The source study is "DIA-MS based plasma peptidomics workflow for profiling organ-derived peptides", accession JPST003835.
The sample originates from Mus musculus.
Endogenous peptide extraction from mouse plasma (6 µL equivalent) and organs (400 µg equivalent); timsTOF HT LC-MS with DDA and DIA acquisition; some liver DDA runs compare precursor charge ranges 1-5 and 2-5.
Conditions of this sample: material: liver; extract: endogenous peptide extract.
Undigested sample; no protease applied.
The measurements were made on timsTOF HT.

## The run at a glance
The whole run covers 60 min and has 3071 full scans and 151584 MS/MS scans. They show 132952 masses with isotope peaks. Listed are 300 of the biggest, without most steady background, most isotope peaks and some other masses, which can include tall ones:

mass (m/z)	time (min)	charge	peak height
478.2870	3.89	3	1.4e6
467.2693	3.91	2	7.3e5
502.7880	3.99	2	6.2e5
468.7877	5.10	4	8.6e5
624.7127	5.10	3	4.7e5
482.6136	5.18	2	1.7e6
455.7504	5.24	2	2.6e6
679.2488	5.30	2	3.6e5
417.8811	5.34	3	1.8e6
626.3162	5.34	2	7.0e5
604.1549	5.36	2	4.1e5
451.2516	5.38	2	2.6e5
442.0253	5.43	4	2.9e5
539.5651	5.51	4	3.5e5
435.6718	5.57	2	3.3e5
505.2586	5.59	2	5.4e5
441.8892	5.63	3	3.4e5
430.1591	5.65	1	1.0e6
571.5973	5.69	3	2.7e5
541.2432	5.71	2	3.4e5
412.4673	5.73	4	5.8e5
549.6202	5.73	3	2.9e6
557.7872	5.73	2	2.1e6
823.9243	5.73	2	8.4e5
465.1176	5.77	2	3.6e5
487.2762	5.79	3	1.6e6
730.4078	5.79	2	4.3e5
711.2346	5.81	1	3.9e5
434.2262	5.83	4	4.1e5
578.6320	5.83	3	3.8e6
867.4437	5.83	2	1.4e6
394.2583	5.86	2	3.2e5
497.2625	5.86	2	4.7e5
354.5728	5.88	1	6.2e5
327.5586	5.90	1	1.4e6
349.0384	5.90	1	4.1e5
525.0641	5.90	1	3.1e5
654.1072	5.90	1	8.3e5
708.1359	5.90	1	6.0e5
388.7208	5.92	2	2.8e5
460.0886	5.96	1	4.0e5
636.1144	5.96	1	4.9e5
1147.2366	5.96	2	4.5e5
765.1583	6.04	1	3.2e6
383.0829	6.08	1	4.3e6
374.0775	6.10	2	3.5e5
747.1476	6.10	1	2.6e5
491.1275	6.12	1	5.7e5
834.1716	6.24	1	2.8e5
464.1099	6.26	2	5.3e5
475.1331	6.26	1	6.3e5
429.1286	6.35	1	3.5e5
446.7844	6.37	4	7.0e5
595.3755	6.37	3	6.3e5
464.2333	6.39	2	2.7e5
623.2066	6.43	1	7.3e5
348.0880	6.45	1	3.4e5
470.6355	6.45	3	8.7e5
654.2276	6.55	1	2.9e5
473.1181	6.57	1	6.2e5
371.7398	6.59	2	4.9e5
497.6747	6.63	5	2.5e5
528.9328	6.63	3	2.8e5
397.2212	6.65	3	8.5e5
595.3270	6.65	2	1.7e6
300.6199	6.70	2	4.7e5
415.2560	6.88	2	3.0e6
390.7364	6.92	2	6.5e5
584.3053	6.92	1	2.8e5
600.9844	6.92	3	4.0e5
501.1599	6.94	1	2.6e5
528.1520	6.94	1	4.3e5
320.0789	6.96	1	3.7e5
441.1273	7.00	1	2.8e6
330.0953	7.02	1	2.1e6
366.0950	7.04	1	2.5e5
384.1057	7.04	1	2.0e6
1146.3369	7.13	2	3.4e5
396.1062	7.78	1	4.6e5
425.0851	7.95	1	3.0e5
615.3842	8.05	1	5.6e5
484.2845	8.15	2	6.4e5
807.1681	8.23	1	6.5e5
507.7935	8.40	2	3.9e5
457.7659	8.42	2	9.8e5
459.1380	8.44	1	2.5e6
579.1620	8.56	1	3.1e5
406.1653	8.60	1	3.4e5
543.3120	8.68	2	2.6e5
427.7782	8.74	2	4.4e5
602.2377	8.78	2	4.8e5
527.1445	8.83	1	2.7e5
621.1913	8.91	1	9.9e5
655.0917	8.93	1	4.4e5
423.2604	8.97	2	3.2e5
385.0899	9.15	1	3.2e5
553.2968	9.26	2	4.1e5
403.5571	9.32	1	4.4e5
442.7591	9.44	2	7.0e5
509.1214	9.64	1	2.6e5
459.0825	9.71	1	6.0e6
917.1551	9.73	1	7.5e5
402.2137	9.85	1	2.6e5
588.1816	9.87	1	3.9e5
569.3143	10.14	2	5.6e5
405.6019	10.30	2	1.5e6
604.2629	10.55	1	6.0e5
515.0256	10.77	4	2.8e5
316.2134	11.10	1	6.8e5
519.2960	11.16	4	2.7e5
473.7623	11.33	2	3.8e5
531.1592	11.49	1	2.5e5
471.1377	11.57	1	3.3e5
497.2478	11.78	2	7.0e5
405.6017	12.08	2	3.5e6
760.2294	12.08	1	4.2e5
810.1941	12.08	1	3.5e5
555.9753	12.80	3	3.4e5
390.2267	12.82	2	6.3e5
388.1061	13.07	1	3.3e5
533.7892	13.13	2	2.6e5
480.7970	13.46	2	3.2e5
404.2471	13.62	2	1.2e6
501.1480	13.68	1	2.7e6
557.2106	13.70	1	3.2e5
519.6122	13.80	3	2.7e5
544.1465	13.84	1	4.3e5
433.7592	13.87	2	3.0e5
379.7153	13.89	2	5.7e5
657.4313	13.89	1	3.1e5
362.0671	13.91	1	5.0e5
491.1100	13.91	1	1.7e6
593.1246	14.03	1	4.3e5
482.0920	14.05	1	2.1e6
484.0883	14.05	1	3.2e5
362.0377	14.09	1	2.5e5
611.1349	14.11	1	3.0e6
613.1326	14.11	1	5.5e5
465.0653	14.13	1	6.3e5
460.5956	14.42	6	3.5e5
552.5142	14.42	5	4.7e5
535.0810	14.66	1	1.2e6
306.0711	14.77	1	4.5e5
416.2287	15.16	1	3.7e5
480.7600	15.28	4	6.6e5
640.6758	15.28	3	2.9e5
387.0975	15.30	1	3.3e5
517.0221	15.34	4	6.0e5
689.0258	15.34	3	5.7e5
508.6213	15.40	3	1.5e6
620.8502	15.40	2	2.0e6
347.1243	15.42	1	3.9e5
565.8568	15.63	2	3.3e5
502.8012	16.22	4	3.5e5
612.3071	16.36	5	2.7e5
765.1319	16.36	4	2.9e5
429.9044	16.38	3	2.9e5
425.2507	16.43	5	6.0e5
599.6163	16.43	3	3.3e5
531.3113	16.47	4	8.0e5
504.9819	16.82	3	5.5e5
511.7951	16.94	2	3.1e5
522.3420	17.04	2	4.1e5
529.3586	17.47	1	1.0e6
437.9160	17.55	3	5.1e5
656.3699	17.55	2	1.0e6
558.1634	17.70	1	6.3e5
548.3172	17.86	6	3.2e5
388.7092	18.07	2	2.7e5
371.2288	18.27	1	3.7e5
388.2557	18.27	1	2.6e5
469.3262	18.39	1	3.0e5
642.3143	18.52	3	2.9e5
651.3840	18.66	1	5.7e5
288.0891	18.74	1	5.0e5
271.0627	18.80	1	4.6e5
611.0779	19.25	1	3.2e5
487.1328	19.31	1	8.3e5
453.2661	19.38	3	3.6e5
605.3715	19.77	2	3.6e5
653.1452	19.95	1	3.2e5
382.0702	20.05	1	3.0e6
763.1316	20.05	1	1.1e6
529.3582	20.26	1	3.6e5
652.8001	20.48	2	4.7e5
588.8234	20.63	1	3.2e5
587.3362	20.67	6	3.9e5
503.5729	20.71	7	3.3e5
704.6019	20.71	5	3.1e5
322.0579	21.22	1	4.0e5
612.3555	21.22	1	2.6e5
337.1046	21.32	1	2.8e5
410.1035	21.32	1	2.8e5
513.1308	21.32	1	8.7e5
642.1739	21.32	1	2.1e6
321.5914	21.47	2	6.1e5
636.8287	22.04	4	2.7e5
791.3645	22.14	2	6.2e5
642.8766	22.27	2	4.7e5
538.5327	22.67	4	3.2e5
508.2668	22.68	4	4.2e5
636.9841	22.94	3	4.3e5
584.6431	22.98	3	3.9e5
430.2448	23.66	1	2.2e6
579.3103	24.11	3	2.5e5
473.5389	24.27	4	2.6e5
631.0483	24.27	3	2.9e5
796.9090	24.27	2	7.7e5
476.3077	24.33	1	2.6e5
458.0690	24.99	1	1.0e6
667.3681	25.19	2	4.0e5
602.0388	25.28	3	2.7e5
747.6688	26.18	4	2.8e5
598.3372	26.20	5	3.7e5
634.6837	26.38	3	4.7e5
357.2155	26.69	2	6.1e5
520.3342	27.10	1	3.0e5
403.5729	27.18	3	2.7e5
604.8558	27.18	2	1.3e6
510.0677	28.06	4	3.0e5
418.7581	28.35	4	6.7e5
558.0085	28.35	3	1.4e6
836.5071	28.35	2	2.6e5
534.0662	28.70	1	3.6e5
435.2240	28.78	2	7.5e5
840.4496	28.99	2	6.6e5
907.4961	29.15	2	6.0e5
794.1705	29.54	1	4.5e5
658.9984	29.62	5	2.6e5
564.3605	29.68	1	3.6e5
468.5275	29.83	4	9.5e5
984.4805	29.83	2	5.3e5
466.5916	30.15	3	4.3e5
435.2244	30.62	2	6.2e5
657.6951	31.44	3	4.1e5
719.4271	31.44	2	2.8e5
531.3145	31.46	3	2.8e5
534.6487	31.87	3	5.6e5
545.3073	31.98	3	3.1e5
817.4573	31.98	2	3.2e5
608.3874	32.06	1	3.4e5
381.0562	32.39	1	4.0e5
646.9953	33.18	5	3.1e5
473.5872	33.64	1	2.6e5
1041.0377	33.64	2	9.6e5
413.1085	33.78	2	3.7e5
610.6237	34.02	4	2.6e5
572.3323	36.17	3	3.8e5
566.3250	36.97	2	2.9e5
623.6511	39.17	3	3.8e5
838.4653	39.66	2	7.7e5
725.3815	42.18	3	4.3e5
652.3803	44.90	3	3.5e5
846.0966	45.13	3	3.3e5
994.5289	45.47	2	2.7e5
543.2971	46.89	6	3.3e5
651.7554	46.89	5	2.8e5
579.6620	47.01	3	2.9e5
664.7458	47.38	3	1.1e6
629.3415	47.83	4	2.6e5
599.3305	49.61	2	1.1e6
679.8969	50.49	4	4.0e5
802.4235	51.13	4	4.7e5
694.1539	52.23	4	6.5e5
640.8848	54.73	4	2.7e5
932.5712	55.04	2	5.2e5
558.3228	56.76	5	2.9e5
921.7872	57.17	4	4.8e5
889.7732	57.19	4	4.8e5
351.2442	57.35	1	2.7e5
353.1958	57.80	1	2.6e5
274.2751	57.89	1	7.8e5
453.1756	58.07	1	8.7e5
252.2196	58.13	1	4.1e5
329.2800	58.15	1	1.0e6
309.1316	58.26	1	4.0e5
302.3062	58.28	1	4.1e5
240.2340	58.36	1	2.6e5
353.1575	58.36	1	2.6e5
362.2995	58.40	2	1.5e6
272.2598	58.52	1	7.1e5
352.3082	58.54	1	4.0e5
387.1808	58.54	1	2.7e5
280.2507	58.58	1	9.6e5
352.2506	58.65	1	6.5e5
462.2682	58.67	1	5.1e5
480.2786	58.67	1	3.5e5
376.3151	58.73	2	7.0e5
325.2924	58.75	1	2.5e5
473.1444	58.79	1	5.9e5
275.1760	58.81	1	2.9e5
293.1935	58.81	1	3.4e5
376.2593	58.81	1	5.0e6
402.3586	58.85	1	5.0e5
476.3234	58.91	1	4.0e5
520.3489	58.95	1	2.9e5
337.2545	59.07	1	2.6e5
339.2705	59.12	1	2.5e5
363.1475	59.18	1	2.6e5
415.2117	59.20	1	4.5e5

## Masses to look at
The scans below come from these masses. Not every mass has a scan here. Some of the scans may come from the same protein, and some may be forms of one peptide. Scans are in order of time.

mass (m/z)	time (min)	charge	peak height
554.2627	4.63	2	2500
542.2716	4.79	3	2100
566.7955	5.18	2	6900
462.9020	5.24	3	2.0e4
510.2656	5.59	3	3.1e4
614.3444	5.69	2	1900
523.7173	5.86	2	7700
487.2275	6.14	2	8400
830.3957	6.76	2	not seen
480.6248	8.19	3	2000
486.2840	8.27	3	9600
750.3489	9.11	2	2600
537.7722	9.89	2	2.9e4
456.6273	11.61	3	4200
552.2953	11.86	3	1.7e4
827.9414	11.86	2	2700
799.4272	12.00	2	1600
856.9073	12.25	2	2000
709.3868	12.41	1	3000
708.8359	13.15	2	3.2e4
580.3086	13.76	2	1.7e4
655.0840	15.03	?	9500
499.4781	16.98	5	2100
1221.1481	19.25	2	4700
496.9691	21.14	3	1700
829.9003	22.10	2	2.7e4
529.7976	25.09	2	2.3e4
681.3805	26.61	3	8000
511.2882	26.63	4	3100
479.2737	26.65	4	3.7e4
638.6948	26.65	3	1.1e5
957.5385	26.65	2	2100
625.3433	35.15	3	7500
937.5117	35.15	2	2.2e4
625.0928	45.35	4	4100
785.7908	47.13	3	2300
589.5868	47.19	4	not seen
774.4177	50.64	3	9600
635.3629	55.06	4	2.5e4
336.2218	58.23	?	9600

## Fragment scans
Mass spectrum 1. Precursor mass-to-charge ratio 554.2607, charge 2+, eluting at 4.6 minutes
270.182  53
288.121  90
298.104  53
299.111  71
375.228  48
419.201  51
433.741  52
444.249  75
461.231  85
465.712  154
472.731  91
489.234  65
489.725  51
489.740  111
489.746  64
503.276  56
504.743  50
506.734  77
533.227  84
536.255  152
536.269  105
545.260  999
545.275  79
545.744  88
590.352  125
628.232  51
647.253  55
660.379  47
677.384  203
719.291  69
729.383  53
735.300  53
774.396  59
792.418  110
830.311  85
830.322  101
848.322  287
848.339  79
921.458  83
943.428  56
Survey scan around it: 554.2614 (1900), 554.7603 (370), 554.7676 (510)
Candidate sequences:
1. EGEDSKSDLK	high, 99%
Annotated peaks:
- 288.12: a3
- 298.10: b3-H2O
- 375.23: y3
- 444.25: y4-H2O
- 461.23: y8++
- 489.74: y9++
- 545.26: p-H2O++
- 545.74: p-NH3++
- 590.35: y5
- 677.38: y6
- 774.40: y7-H2O
- 792.42: y7
- 830.31: b8-H2O
- 848.32: b8
- 921.46: y8

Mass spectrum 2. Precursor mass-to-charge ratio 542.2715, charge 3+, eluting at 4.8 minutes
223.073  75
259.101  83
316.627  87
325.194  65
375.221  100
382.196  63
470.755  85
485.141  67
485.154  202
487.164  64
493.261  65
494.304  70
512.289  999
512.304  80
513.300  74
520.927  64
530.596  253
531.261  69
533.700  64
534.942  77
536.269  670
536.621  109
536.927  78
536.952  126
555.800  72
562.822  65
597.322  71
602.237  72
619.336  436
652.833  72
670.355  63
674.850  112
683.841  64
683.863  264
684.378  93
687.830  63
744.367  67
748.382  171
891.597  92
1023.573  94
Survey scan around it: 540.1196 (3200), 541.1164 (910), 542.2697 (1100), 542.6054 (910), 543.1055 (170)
Candidate sequences:
1. EEEDVPKQKERTH	fairly high, 90%
Annotated peaks:
- 485.15: b4-H2O
- 512.29: y8++
- 536.27: p-H2O+++
- 602.24: b5
- 619.34: y10++
- 670.36: y5
- 674.85: y11-H2O++
- 683.86: y11++
- 748.38: y12++
- 1023.57: y8

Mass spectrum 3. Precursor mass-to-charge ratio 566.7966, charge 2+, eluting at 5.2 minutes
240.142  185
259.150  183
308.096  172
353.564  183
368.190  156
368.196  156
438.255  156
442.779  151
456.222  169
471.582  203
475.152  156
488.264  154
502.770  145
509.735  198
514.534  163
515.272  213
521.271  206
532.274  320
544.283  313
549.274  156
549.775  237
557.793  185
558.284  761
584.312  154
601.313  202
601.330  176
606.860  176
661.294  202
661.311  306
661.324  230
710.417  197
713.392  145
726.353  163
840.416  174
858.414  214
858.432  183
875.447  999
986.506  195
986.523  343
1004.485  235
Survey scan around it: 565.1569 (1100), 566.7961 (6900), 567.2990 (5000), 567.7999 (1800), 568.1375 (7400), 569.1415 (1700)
Candidate sequences:
1. KETIEQEKQ	high, 99%
Annotated peaks:
- 532.27: y4
- 557.79: p-H2O++
- 558.28: p-NH3++
- 601.31: b5
- 661.31: y5
- 840.42: b7-H2O
- 858.41: b7
- 875.45: y7
- 986.52: b8
- 1004.49: y8

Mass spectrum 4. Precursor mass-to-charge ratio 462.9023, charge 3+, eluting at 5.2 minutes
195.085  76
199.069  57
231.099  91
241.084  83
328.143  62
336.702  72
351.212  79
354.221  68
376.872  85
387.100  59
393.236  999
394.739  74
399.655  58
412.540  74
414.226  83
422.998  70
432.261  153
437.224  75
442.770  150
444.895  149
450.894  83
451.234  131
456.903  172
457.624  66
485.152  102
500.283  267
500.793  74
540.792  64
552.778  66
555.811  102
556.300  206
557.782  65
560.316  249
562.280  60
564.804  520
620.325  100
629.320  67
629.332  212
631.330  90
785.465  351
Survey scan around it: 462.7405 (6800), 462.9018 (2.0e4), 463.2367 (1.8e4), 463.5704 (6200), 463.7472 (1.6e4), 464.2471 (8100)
Relative to scan 2, this peptide measures about 238.11 Da lighter. Shifted by that mass, divided by the ion's charge: scan 2's y8 to 785.47 (y6 here), y8++ to 393.24 (y6++ here), y10++ to 500.28 (y8++ here), y11++ to 564.80 (y9++ here), y12++ to 629.32 (y10++ here).
Candidate sequences:
1. EEEDVPKQKER	high, 99%
Annotated peaks:
- 231.10: a2
- 241.08: b2-H2O
- 376.87: y9+++
- 393.24: y6++
- 432.26: y3
- 442.77: y7++
- 456.90: p-H2O+++
- 485.15: b4-H2O
- 500.28: y8++
- 560.32: y4
- 564.80: y9++
- 620.33: y10-H2O++
- 629.32: y10++
- 785.47: y6

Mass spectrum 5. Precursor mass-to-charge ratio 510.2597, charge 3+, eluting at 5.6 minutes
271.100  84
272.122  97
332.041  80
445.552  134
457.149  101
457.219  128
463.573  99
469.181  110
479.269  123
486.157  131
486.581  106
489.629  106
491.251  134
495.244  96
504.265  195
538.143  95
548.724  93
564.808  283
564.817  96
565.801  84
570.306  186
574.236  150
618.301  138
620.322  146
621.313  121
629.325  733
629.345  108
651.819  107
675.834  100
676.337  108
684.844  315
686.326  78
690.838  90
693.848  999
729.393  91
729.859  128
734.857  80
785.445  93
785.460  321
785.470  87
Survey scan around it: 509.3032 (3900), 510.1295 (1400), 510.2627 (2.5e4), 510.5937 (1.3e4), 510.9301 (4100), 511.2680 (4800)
Against scan 4, this peptide measures about 142.07 Da heavier. The peaks in common include scan 4's y6, y9++ and y10++.
Candidate sequences:
1. AAEEEDVPKQKER	fairly high, 90%
Annotated peaks:
- 272.12: b3
- 486.58: y12+++
- 564.81: y9++
- 620.32: y10-H2O++
- 629.33: y10++
- 684.84: y11-H2O++
- 693.85: y11++
- 785.46: y6

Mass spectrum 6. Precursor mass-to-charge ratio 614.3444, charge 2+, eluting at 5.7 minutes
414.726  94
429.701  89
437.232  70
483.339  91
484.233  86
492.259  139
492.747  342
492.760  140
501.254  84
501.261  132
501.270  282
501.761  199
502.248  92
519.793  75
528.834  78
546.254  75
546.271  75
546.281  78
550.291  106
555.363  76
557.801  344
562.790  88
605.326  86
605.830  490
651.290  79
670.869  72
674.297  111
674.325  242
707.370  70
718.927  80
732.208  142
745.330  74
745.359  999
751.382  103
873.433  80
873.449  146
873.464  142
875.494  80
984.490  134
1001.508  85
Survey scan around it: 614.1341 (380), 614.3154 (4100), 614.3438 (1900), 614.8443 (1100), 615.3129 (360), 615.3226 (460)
Candidate sequences:
1. LLQKAQQERN	high, 99%
Annotated peaks:
- 437.23: y7++
- 492.26: y8-H2O++
- 492.75: y8-NH3++
- 492.76: y8-H2O++ M+1
- 501.26: y8++
- 546.27: y4
- 557.80: y9++
- 605.83: p-NH3++
- 674.33: y5
- 745.36: y6
- 873.45: y7
- 984.49: y8-NH3
- 1001.51: y8

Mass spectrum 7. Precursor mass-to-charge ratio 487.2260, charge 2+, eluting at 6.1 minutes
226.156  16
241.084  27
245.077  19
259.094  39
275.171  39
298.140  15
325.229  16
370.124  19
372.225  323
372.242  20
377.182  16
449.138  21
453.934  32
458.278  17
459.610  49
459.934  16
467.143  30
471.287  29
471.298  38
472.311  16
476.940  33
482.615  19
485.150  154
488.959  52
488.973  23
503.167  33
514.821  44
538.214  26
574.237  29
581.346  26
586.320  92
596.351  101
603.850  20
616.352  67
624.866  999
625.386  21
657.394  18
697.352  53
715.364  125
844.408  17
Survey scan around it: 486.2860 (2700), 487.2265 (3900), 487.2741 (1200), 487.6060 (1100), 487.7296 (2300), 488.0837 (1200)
Candidate sequences:
1. EEEDVPKQ	high, 99%
Annotated peaks:
- 241.08: b2-H2O
- 259.09: b2
- 275.17: y2
- 370.12: b3-H2O
- 372.23: y3
- 471.30: y4
- 485.15: b4-H2O
- 503.17: b4
- 586.32: y5
- 697.35: y6-H2O
- 715.36: y6
- 844.41: y7

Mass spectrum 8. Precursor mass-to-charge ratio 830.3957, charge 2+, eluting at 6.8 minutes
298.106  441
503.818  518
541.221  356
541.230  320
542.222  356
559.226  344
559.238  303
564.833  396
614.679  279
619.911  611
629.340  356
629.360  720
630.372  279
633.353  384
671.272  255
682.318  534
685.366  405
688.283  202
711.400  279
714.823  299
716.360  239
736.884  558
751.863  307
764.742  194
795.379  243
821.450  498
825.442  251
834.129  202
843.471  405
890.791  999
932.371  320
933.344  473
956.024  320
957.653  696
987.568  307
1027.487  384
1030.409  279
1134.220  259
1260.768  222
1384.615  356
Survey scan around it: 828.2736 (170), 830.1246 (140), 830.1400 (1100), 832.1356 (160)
Candidate sequences:
1. ASEAAEEEDVPKQKE	fairly high, 90%
Annotated peaks:
- 541.22: b6-H2O
- 559.24: b6
- 629.36: y5
- 688.28: b7
- 711.40: y6-NH3
- 825.44: y7-H2O
- 843.47: y7
- 1384.62: b13

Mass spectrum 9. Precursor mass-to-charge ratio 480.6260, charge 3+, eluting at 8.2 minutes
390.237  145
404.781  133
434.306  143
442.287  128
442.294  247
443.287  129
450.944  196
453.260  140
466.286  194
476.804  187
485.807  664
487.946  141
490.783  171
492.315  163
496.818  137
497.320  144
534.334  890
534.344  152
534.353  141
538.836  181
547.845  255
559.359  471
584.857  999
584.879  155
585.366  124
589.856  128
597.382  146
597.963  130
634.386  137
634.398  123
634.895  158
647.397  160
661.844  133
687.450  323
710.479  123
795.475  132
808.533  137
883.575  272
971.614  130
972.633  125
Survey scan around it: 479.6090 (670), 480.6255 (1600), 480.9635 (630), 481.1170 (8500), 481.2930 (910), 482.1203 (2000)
Candidate sequences:
1. ATVTPSPVKGKAKVG	high, 99%
Annotated peaks:
- 442.29: y9++
- 476.80: y10-H2O++
- 485.81: y10++
- 534.33: y11++
- 559.36: y6
- 584.86: y12++
- 634.39: y13++
- 687.45: y7
- 883.58: y9

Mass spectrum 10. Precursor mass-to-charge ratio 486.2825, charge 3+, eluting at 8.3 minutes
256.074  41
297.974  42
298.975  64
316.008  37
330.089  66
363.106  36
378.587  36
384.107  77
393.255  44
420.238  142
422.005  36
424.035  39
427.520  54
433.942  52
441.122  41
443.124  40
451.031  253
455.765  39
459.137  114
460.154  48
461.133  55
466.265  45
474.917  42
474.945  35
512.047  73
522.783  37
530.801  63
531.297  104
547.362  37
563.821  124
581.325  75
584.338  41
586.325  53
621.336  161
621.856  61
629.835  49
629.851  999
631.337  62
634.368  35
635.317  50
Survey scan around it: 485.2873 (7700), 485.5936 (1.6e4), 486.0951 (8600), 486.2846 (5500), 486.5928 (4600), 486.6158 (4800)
Candidate sequences:
1. VVPTFGKKKGPNAN	low, 60%
2. another sequence or form	low, 40%
Annotated peaks:
- 420.24: y8-NH3++
- 530.80: y10++
- 531.30: int PTFGK
- 581.33: y11++
- 621.34: y12-NH3++
- 629.85: y12++

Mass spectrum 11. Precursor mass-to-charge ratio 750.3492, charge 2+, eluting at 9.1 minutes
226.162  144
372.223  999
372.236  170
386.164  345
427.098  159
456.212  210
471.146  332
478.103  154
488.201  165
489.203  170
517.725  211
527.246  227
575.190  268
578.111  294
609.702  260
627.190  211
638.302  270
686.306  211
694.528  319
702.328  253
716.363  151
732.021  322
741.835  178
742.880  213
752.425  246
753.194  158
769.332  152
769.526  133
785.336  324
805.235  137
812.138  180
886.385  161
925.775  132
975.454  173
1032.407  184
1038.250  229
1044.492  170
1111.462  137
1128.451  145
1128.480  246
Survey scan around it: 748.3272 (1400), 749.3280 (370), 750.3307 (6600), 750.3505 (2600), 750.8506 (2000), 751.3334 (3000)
Candidate sequences:
1. PASEAAEEEDVPKQ	fairly high, 90%
Annotated peaks:
- 372.22: y3
- 456.21: b5
- 527.25: b6
- 741.84: p-NH3++
- 785.34: b8
- 1044.49: y9
- 1128.48: b11

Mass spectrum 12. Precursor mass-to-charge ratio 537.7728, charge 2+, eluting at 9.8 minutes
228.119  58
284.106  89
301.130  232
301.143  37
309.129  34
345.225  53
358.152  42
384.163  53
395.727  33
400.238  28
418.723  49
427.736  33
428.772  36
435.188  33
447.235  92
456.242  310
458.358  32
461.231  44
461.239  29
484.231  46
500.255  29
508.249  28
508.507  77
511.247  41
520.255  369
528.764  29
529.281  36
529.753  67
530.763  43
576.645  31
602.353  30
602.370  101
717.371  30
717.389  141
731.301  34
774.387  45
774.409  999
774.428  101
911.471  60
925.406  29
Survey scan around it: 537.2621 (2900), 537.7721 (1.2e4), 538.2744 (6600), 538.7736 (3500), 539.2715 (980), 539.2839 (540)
Candidate sequences:
1. YHGDSVARLG	high, 99%
Annotated peaks:
- 301.13: b2
- 345.23: y3
- 358.15: b3
- 447.24: y9-H2O++
- 456.24: y9++
- 500.26: b9++
- 528.76: p-H2O++
- 717.39: y7
- 774.41: y8
- 911.47: y9

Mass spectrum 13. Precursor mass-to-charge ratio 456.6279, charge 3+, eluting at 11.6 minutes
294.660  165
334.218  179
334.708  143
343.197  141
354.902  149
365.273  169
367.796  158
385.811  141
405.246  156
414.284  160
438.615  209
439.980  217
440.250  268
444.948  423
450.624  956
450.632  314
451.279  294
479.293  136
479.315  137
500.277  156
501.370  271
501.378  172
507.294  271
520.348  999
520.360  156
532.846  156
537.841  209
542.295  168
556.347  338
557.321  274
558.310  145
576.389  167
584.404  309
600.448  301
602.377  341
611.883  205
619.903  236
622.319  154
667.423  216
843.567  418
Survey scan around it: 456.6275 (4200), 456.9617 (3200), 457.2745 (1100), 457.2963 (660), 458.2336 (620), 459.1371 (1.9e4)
Candidate sequences:
1. EAKPVDKVKLIK	high, 99%
Annotated peaks:
- 343.20: int VDK
- 440.25: int KPVD
- 450.62: p-H2O+++
- 501.38: y4
- 507.29: b5-H2O
- 520.35: y9++
- 584.40: y10++
- 600.45: y5
- 602.38: b11-H2O++
- 622.32: b6-H2O
- 843.57: y7

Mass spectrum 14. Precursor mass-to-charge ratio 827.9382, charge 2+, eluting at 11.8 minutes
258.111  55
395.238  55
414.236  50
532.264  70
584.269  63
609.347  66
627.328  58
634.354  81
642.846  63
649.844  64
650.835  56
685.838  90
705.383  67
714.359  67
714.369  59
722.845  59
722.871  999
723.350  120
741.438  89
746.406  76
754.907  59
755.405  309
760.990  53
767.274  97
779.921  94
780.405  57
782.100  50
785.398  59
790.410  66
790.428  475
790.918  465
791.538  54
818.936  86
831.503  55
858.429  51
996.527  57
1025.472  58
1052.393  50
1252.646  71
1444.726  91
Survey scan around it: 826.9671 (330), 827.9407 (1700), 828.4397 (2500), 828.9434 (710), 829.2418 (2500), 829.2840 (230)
Candidate sequences:
1. PLPSKETIEQEKQAG	fairly high, 90%
Annotated peaks:
- 258.11: y3-NH3
- 532.26: y5
- 634.35: b6-H2O
- 714.36: y13-NH3++
- 722.87: y13++
- 754.91: b13++
- 790.43: b14++
- 818.94: p-H2O++
- 1252.65: b11
- 1444.73: y13

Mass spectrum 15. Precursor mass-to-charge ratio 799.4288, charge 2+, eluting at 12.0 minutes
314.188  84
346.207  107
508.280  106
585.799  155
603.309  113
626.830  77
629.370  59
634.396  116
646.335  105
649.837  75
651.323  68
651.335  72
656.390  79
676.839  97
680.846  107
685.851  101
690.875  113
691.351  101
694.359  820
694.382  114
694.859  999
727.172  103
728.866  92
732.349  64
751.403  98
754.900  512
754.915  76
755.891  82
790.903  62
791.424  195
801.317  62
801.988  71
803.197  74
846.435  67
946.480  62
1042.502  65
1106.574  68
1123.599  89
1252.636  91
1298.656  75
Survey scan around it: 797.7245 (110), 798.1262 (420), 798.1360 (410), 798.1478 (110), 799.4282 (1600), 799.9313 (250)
Compared with scan 14, this peptide measures about 57.02 Da lighter. The peaks in common include that scan's b11 and b13++. Shifted by that mass, divided by the ion's charge: that scan's y13++ to 694.36 (y12++ here).
Candidate sequences:
1. PLPSKETIEQEKQA	high, 99%
Annotated peaks:
- 346.21: y3
- 603.31: y5
- 626.83: b11++
- 685.85: y12-NH3++
- 690.88: b12++
- 694.36: y12++
- 694.86: y12++ M+1
- 732.35: y6
- 754.90: b13++
- 790.90: p-NH3++
- 946.48: y8
- 1106.57: b10-NH3
- 1123.60: b10
- 1252.64: b11

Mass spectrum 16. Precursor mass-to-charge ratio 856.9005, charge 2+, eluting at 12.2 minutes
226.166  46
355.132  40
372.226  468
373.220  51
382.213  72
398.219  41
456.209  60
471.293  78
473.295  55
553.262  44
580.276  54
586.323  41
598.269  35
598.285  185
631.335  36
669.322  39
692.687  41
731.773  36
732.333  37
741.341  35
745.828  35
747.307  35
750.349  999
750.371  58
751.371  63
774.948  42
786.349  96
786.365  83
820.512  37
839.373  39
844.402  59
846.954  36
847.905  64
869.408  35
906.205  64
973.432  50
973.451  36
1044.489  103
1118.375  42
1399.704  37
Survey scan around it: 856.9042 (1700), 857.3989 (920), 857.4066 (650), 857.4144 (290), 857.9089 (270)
Relative to scan 11, the neutral mass is about 213.10 Da heavier. The peaks in common include that scan's y3 and y9. Moved by the same mass: scan 11's b5 to 669.32 (b8 here).
Candidate sequences:
1. AAAPASEAAEEEDVPKQ	high, 99%
Annotated peaks:
- 372.23: y3
- 382.21: b5
- 456.21: int PASEA
- 471.29: y4
- 580.28: b7-H2O
- 586.32: y5
- 598.29: b7
- 669.32: b8
- 741.34: y14-H2O++
- 750.35: y14++
- 844.40: y7
- 847.91: p-H2O++
- 869.41: b10
- 973.45: y8
- 1044.49: y9

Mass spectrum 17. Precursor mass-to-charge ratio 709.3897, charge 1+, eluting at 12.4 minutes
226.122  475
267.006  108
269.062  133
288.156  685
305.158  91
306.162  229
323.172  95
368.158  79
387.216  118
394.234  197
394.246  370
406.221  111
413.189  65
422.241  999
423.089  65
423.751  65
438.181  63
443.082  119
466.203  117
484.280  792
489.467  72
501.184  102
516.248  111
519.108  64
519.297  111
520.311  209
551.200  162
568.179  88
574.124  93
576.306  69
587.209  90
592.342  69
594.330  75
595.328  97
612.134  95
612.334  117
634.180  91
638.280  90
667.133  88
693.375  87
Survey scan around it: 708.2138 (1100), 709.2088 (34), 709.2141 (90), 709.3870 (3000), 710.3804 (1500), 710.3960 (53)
Candidate sequences:
1. PQPVPTA	fairly high, 85%
2. another sequence or form	very low, 15%
Annotated peaks:
- 226.12: b2
- 288.16: y3
- 323.17: b3
- 387.22: y4
- 394.25: a4
- 422.24: b4
- 484.28: y5
- 519.30: b5
- 594.33: y6-H2O
- 612.33: y6

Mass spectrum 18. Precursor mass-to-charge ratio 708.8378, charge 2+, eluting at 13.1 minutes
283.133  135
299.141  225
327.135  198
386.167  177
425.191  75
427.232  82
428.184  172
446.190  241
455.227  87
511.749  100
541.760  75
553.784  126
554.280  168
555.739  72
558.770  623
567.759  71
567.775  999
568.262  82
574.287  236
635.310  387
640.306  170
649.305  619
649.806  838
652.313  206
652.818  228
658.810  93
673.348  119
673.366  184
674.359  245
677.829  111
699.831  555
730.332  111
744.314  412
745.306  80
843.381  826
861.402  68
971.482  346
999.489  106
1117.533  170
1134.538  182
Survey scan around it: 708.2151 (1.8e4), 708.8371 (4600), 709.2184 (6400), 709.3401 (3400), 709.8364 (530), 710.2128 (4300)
Candidate sequences:
1. [+42.0106]-AGQSDKDVKYYT	high, 99%
Annotated peaks:
- 283.13: y2
- 299.14: b3
- 327.14: int YY
- 386.17: b4
- 428.18: y3-H2O
- 446.19: y3
- 455.23: int KYY
- 558.77: b10-H2O++
- 567.78: b10++
- 574.29: y4
- 640.31: b11-H2O++
- 649.31: b11++
- 649.81: b11++ M+1
- 652.31: y11++
- 652.82: y11++ M+1
- 673.35: y5
- 699.83: p-H2O++
- 744.31: b7
- 843.38: b8
- 971.48: b9
- 1117.53: b10-NH3
- 1134.54: b10

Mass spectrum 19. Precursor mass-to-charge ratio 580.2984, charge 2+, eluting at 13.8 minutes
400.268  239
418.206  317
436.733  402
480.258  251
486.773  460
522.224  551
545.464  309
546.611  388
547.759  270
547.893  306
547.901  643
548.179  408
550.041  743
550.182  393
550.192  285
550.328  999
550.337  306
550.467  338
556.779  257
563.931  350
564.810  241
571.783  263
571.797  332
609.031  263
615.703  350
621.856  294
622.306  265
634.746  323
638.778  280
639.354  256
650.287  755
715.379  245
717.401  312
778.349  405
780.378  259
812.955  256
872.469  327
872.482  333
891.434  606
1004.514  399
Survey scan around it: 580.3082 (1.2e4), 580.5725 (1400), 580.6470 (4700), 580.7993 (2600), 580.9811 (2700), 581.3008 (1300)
Candidate sequences:
1. [+42.0106]-ASSPHQQLLH	high, 99%
Annotated peaks:
- 436.73: y7++
- 480.26: y8++
- 522.22: b5
- 571.78: p-NH3++
- 650.29: b6
- 717.40: int PHQQLL
- 778.35: b7
- 872.47: y7
- 891.43: b8
- 1004.51: b9

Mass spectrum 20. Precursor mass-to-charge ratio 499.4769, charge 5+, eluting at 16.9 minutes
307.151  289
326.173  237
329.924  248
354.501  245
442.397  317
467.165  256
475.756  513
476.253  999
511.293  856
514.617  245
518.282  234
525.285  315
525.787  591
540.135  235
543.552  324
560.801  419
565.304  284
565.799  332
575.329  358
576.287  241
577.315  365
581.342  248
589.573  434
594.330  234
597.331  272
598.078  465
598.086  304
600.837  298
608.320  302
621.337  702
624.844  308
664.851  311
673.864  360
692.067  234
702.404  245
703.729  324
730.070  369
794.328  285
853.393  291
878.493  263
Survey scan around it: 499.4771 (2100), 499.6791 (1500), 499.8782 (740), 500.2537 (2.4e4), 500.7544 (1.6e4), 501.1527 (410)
Candidate sequences:
1. YNRRFVNVVPTFGKKKGPNANS	low, 60%
2. another sequence or form	low, 40%
Annotated peaks:
- 475.76: b7++
- 525.29: b8++
- 565.30: y11-H2O++
- 565.80: y11-NH3++
- 624.84: y12++
- 664.85: y13-NH3++
- 673.86: b11++

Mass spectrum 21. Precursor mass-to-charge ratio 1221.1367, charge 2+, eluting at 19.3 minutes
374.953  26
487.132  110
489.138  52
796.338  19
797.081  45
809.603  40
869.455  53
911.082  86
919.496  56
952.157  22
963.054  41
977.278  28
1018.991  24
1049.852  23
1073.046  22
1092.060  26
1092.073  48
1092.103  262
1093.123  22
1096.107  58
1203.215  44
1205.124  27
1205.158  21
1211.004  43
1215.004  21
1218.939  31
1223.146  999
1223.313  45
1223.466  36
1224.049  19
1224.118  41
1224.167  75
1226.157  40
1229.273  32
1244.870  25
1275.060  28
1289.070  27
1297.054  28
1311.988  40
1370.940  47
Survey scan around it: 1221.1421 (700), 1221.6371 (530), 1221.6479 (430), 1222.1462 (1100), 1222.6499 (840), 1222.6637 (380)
Candidate sequences: no reliable match

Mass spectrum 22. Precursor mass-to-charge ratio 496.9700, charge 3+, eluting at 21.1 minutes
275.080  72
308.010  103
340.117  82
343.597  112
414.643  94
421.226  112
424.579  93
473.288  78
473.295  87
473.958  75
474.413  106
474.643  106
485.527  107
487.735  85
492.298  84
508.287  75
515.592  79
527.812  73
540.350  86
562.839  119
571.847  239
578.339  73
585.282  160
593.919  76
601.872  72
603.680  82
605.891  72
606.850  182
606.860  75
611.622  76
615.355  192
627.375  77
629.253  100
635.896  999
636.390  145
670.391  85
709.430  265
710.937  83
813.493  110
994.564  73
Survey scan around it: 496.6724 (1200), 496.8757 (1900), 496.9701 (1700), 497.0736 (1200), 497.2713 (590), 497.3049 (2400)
Candidate sequences:
1. AFKTRISNIPTIK	fairly high, 90%
Annotated peaks:
- 473.29: y12+++
- 562.84: y10-H2O++
- 571.85: y10++
- 606.85: b11-NH3++
- 615.36: b11++
- 627.38: y11-NH3++
- 635.90: y11++
- 709.43: y12++

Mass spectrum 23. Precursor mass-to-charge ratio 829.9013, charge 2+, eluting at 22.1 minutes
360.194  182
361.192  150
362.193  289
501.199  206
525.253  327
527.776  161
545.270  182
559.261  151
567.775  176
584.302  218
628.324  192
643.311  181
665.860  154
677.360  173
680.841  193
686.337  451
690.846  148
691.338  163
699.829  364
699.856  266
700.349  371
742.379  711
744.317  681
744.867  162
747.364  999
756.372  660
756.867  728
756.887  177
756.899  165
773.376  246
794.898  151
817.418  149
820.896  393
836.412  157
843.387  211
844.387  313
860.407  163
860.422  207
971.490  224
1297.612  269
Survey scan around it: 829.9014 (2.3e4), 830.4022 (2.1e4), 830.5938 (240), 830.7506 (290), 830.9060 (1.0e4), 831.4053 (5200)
Against scan 18, this peptide measures about 242.13 Da heavier. Recurring here: scan 18's b7, b8, b9 and b10++. Moved by the same mass, divided by the ion's charge: scan 18's y2 to 525.25 (y4 here), y11++ to 773.38 (y13++ here).
Candidate sequences:
1. [+42.0106]-AGQSDKDVKYYTLE	high, 99%
Annotated peaks:
- 362.19: y3
- 501.20: b5
- 525.25: y4
- 559.26: b10-NH3++
- 567.78: b10++
- 628.32: y10-H2O++
- 680.84: y11++
- 699.83: b12++
- 744.32: b7
- 744.87: y12++
- 747.36: b13-H2O++
- 756.37: b13++
- 756.87: b13++ M+1
- 773.38: y13++
- 820.90: p-H2O++
- 843.39: b8
- 971.49: b9
- 1297.61: b11

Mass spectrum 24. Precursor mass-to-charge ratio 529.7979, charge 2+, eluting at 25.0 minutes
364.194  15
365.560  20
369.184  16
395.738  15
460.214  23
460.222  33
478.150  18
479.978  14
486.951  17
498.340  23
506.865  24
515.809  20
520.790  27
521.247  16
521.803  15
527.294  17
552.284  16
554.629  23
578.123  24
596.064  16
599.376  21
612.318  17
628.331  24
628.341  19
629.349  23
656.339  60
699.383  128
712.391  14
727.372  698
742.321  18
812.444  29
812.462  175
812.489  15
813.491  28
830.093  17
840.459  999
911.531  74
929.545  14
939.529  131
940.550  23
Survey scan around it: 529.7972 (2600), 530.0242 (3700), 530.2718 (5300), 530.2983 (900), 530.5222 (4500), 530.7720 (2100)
Candidate sequences:
1. [+42.0106]-SSSRPVALVT	high, 99%
Annotated peaks:
- 364.19: b7++
- 460.21: b4
- 520.79: p-H2O++
- 599.38: y6
- 628.34: a6
- 656.34: b6
- 699.38: a7
- 727.37: b7
- 812.46: a8
- 840.46: b8
- 911.53: y9-H2O
- 929.55: y9
- 939.53: b9

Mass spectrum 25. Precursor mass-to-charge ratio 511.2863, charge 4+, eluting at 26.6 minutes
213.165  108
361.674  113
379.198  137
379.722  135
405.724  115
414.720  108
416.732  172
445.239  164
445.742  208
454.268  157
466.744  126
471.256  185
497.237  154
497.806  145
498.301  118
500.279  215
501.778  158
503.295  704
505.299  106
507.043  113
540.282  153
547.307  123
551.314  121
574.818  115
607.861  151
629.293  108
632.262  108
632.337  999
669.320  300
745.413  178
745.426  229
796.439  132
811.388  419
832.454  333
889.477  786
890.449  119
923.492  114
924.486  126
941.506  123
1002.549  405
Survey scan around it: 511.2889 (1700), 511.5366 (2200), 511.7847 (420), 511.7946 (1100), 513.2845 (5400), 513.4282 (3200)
Candidate sequences:
1. QEAKTQAALVLGSLEARKE	high, 99%
Annotated peaks:
- 379.20: b7++
- 414.72: b8++
- 416.73: y7++
- 445.24: y8++
- 471.26: b9++
- 501.78: y9++
- 503.30: y4
- 540.28: b5-H2O
- 551.31: y10++
- 607.86: y11++
- 632.34: y5
- 669.32: b6-NH3
- 745.43: y6
- 811.39: b8-NH3
- 832.45: y7
- 889.48: y8
- 923.49: b9-H2O
- 924.49: b9-NH3
- 941.51: b9
- 1002.55: y9

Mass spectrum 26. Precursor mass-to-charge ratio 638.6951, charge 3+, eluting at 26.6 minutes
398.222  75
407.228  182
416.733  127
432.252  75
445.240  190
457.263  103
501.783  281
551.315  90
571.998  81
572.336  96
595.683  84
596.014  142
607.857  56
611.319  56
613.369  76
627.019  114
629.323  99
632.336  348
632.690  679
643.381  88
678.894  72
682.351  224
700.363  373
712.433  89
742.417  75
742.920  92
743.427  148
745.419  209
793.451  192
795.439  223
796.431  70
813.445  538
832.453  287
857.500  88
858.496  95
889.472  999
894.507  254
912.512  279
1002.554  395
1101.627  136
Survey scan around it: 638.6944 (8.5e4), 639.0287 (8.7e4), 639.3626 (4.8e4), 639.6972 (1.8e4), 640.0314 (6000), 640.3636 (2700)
Relative to scan 25, this peptide measures about 128.05 Da lighter. The peaks in common include that scan's y7, y7++, y8, y8++, y9, y9++, y10++ and y11++. Shifted by that mass, divided by the ion's charge: that scan's b9 to 813.45 (b8 here), b9++ to 407.23 (b8++ here).
Candidate sequences:
1. EAKTQAALVLGSLEARKE	high, 99%
Annotated peaks:
- 398.22: b8-H2O++
- 407.23: b8++
- 416.73: y7++
- 432.25: y3
- 445.24: y8++
- 501.78: y9++
- 551.32: y10++
- 572.00: y16+++
- 572.34: y16+++ M+1
- 607.86: y11++
- 611.32: b6-H2O
- 629.32: b6
- 632.34: y5
- 632.69: p-H2O+++
- 643.38: y12++
- 678.89: y13++
- 682.35: b7-H2O
- 700.36: b7
- 742.92: y14++
- 743.43: y14++ M+1
- 745.42: y6
- 793.45: y15++
- 795.44: b8-H2O
- 813.45: b8
- 832.45: y7
- 857.50: y16++
- 889.47: y8
- 894.51: b9-H2O
- 912.51: b9
- 1002.55: y9
- 1101.63: y10

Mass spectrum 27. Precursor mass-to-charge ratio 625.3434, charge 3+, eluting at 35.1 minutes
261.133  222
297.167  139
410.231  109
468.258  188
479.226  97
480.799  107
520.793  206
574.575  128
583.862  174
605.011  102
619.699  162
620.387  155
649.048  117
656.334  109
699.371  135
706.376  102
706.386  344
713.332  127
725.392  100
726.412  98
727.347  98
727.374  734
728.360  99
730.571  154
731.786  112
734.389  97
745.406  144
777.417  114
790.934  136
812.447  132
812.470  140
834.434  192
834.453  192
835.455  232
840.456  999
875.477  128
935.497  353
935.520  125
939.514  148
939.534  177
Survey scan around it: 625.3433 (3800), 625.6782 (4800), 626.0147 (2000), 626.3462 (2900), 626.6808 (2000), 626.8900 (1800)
Against scan 24, this peptide measures about 815.43 Da heavier. The peaks in common include that scan's b6, b7, b8 and b9.
Candidate sequences:
1. [+42.0106]-SSSRPVALVTGANKGIGFA	high, 99%
Annotated peaks:
- 468.26: y10++
- 520.79: b10++
- 656.33: b6
- 706.39: y7
- 725.39: b15-H2O++
- 727.37: b7
- 734.39: b15++
- 777.42: y8
- 790.93: b16++
- 834.45: y9
- 840.46: b8
- 935.50: y10
- 939.53: b9

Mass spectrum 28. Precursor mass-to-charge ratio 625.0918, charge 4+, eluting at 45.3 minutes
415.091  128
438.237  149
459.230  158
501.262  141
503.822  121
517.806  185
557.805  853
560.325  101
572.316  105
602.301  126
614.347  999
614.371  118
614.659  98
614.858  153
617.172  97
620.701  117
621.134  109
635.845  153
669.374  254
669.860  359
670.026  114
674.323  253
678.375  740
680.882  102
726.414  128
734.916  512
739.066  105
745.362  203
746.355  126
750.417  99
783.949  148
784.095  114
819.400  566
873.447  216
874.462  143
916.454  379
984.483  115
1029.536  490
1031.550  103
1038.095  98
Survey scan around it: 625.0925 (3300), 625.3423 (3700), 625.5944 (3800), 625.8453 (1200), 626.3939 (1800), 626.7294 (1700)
Compared with scan 6, this peptide measures about 1269.66 Da heavier. The peaks in common include scan 6's y5, y6, y7, y8++ and y9++.
Candidate sequences:
1. FALRTDDPLLQLLQKAQQERN	high, 99%
Annotated peaks:
- 501.26: y8++
- 557.81: y9++
- 560.33: y14+++
- 572.32: b5-NH3
- 614.35: y10++
- 635.85: b11++
- 669.37: y11-H2O++
- 669.86: y11-NH3++
- 674.32: y5
- 678.38: y11++
- 734.92: y12++
- 745.36: y6
- 784.10: y20+++
- 819.40: b7
- 873.45: y7
- 916.45: b8
- 984.48: y8-NH3
- 1029.54: b9

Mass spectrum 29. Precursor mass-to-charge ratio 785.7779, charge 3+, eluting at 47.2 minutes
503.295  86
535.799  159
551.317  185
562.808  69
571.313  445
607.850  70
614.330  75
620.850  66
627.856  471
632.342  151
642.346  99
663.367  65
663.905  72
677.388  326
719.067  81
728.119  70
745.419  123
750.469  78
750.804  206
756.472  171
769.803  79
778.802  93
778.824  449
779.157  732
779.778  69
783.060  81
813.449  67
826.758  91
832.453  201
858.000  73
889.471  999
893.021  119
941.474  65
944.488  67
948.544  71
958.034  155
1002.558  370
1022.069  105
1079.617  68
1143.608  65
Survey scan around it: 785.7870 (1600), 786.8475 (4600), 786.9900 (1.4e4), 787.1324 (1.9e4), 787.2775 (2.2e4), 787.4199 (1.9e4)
Compared with scan 25, the neutral mass is about 313.20 Da heavier. Shared peaks include that scan's y4, y5, y6, y7, y8, y9, y10++ and y11++. Moved by the same mass, divided by the ion's charge: that scan's b7++ to 535.80 (b10++ here), b9++ to 627.86 (b12++ here).
Candidate sequences:
1. SLLQEAKTQAALVLGSLEARKE	high, 99%
Annotated peaks:
- 503.30: y4
- 535.80: b10++
- 551.32: y10++
- 562.81: b11-NH3++
- 571.31: b5
- 607.85: y11++
- 614.33: y5-H2O
- 627.86: b12++
- 632.34: y5
- 642.35: b6
- 677.39: b13++
- 745.42: y6
- 779.78: p-H2O+++
- 832.45: y7
- 889.47: y8
- 893.02: y17++
- 948.54: y18-H2O++
- 1002.56: y9

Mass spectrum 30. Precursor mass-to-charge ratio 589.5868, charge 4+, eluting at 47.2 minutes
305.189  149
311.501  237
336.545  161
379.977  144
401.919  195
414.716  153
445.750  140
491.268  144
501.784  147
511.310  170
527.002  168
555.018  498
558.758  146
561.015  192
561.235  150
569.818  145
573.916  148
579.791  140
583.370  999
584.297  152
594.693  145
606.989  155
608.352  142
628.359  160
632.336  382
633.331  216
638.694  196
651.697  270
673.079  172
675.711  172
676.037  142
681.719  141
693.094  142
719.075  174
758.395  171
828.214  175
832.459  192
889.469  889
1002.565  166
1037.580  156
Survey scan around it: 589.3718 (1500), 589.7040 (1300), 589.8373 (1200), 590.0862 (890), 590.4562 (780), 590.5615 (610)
Same neutral mass as scan 29, at another charge and at about the same time. The peaks in common include scan 29's y5, y7, y8 and y9.
Candidate sequences:
1. SLLQEAKTQAALVLGSLEARKE	fairly high, 90%
Annotated peaks:
- 491.27: b9-H2O++
- 501.78: y9++
- 632.34: y5
- 638.69: y18+++
- 719.08: y20+++
- 832.46: y7
- 889.47: y8
- 1002.57: y9

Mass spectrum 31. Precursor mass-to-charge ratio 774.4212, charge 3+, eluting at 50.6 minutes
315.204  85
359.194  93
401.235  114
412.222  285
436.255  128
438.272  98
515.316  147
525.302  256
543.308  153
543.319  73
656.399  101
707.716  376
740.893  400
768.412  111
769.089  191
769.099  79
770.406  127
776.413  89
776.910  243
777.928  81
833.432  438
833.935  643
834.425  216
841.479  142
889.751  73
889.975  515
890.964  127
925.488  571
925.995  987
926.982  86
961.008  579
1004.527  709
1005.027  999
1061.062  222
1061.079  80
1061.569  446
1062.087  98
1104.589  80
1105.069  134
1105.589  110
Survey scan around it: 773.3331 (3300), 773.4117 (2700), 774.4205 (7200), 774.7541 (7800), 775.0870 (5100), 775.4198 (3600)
Candidate sequences:
1. LSLSAALNAPIQRTDFGIFRM	fairly high, 90%
Annotated peaks:
- 359.19: int SLSA
- 401.24: b4
- 515.32: a6
- 525.30: b6-H2O
- 543.32: b6
- 656.40: b7
- 707.72: y19+++
- 740.89: y12++
- 768.41: p-H2O+++
- 770.41: y6
- 833.43: y14++
- 833.94: y14++ M+1
- 841.48: b9
- 889.98: y15++
- 925.49: y16++
- 926.00: b18-H2O++
- 961.01: y17++
- 1004.53: y18++
- 1005.03: y18++ M+1
- 1061.06: y19++
- 1061.57: y19++ M+1
- 1104.59: y20++

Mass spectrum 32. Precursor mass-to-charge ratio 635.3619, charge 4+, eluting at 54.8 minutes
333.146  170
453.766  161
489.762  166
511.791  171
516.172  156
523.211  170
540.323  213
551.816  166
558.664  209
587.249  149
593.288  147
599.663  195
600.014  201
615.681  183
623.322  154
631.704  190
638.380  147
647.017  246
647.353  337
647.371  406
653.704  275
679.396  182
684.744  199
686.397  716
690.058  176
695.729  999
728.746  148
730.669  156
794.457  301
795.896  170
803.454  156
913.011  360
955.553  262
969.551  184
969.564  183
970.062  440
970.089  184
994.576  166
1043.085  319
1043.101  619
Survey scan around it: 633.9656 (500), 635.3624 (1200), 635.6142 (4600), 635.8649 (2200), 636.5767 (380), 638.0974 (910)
Candidate sequences:
1. VAQDTKNILEKILRDSIFPPQI	very low, 35%
2. another sequence or form	medium, 65%
Annotated peaks:
- 695.73: b18+++
- 803.45: b14-NH3++
- 913.01: b16++
- 969.55: b17++
- 1043.09: b18++

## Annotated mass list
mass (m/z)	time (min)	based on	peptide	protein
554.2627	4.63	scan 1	EGEDSKSDLK	Jpt2
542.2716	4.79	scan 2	EEEDVPKQKERTH	Mrpl12
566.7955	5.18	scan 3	KETIEQEKQ	Tmsb4x
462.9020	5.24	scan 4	EEEDVPKQKER	Mrpl12
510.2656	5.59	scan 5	AAEEEDVPKQKER	Mrpl12
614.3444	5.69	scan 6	LLQKAQQERN	Dcps
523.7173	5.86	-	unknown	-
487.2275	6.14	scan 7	EEEDVPKQ	Mrpl12
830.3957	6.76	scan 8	ASEAAEEEDVPKQKE	Mrpl12
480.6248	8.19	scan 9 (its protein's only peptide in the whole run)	ATVTPSPVKGKAKVG	Nucks1 (rests on one peptide)
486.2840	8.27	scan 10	VVPTFGKKKGPNAN (uncertain)	Fau, if the peptide is right
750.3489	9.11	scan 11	PASEAAEEEDVPKQ	Mrpl12
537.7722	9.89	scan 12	YHGDSVARLG	Mccc2
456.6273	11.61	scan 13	EAKPVDKVKLIK	Mrpl12
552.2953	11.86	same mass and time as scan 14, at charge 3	PLPSKETIEQEKQAG	Tmsb4x
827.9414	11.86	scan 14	PLPSKETIEQEKQAG	Tmsb4x
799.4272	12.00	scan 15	PLPSKETIEQEKQA	Tmsb4x
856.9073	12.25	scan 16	AAAPASEAAEEEDVPKQ	Mrpl12
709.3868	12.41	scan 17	PQPVPTA	-
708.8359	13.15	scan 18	[+42.0106]-AGQSDKDVKYYT	Cyb5a
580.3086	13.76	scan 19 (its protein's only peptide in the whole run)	[+42.0106]-ASSPHQQLLH	Adcy9 (rests on one peptide)
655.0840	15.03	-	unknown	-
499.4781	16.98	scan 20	YNRRFVNVVPTFGKKKGPNANS (uncertain)	Fau, if the peptide is right
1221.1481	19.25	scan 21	unknown	-
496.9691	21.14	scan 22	AFKTRISNIPTIK	Gsta4
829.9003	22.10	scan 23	[+42.0106]-AGQSDKDVKYYTLE	Cyb5a
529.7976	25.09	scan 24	[+42.0106]-SSSRPVALVT	Cbr1
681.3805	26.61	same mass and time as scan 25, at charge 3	QEAKTQAALVLGSLEARKE	Ftcd
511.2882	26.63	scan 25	QEAKTQAALVLGSLEARKE	Ftcd
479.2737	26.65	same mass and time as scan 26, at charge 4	EAKTQAALVLGSLEARKE	Ftcd
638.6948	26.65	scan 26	EAKTQAALVLGSLEARKE	Ftcd
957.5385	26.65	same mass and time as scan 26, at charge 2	EAKTQAALVLGSLEARKE	Ftcd
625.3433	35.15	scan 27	[+42.0106]-SSSRPVALVTGANKGIGFA	Cbr1
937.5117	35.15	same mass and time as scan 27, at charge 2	[+42.0106]-SSSRPVALVTGANKGIGFA	Cbr1
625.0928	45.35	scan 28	FALRTDDPLLQLLQKAQQERN	Dcps
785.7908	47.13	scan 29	SLLQEAKTQAALVLGSLEARKE	Ftcd
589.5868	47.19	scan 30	SLLQEAKTQAALVLGSLEARKE	Ftcd
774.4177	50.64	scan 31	LSLSAALNAPIQRTDFGIFRM	Mccc2
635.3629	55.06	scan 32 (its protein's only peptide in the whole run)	VAQDTKNILEKILRDSIFPPQI (only a guess)	Irgm1, if the peptide is right (rests on one peptide)
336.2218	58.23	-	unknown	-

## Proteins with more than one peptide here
- Scans 2, 4, 5, 7, 8, 11, 13 and 16: 8 peptides of Large ribosomal subunit protein bL12m (Mrpl12, Q9DB15). These scans cover residues 111-132 and 139-150 of its 201 residues.
- Scans 3, 14 and 15: 3 peptides of Thymosin beta-4 (Tmsb4x, P20065). These scans cover residues 34-48 of its 50 residues.
- Scans 6 and 28: 2 peptides of m7GpppX diphosphatase (Dcps, Q9DAR7). These scans cover residues 318-338 of its 338 residues.
- Scans 12 and 31: 2 peptides of Methylcrotonoyl-CoA carboxylase beta chain, mitochondrial (Mccc2, Q3ULD5). These scans cover residues 23-32 and 543-563 of its 563 residues.
- Scans 18 and 23: 2 peptides of Cytochrome b5 (Cyb5a, P56395). These scans cover residues 2-15 of its 134 residues.
- Scans 24 and 27: 2 peptides of Carbonyl reductase [NADPH] 1 (Cbr1, P48758). These scans cover residues 2-20 of its 277 residues.
- Scans 25, 26, 29 and 30: 3 peptides of Formimidoyltransferase-cyclodeaminase (Ftcd, Q91XD4). These scans cover residues 520-541 of its 541 residues.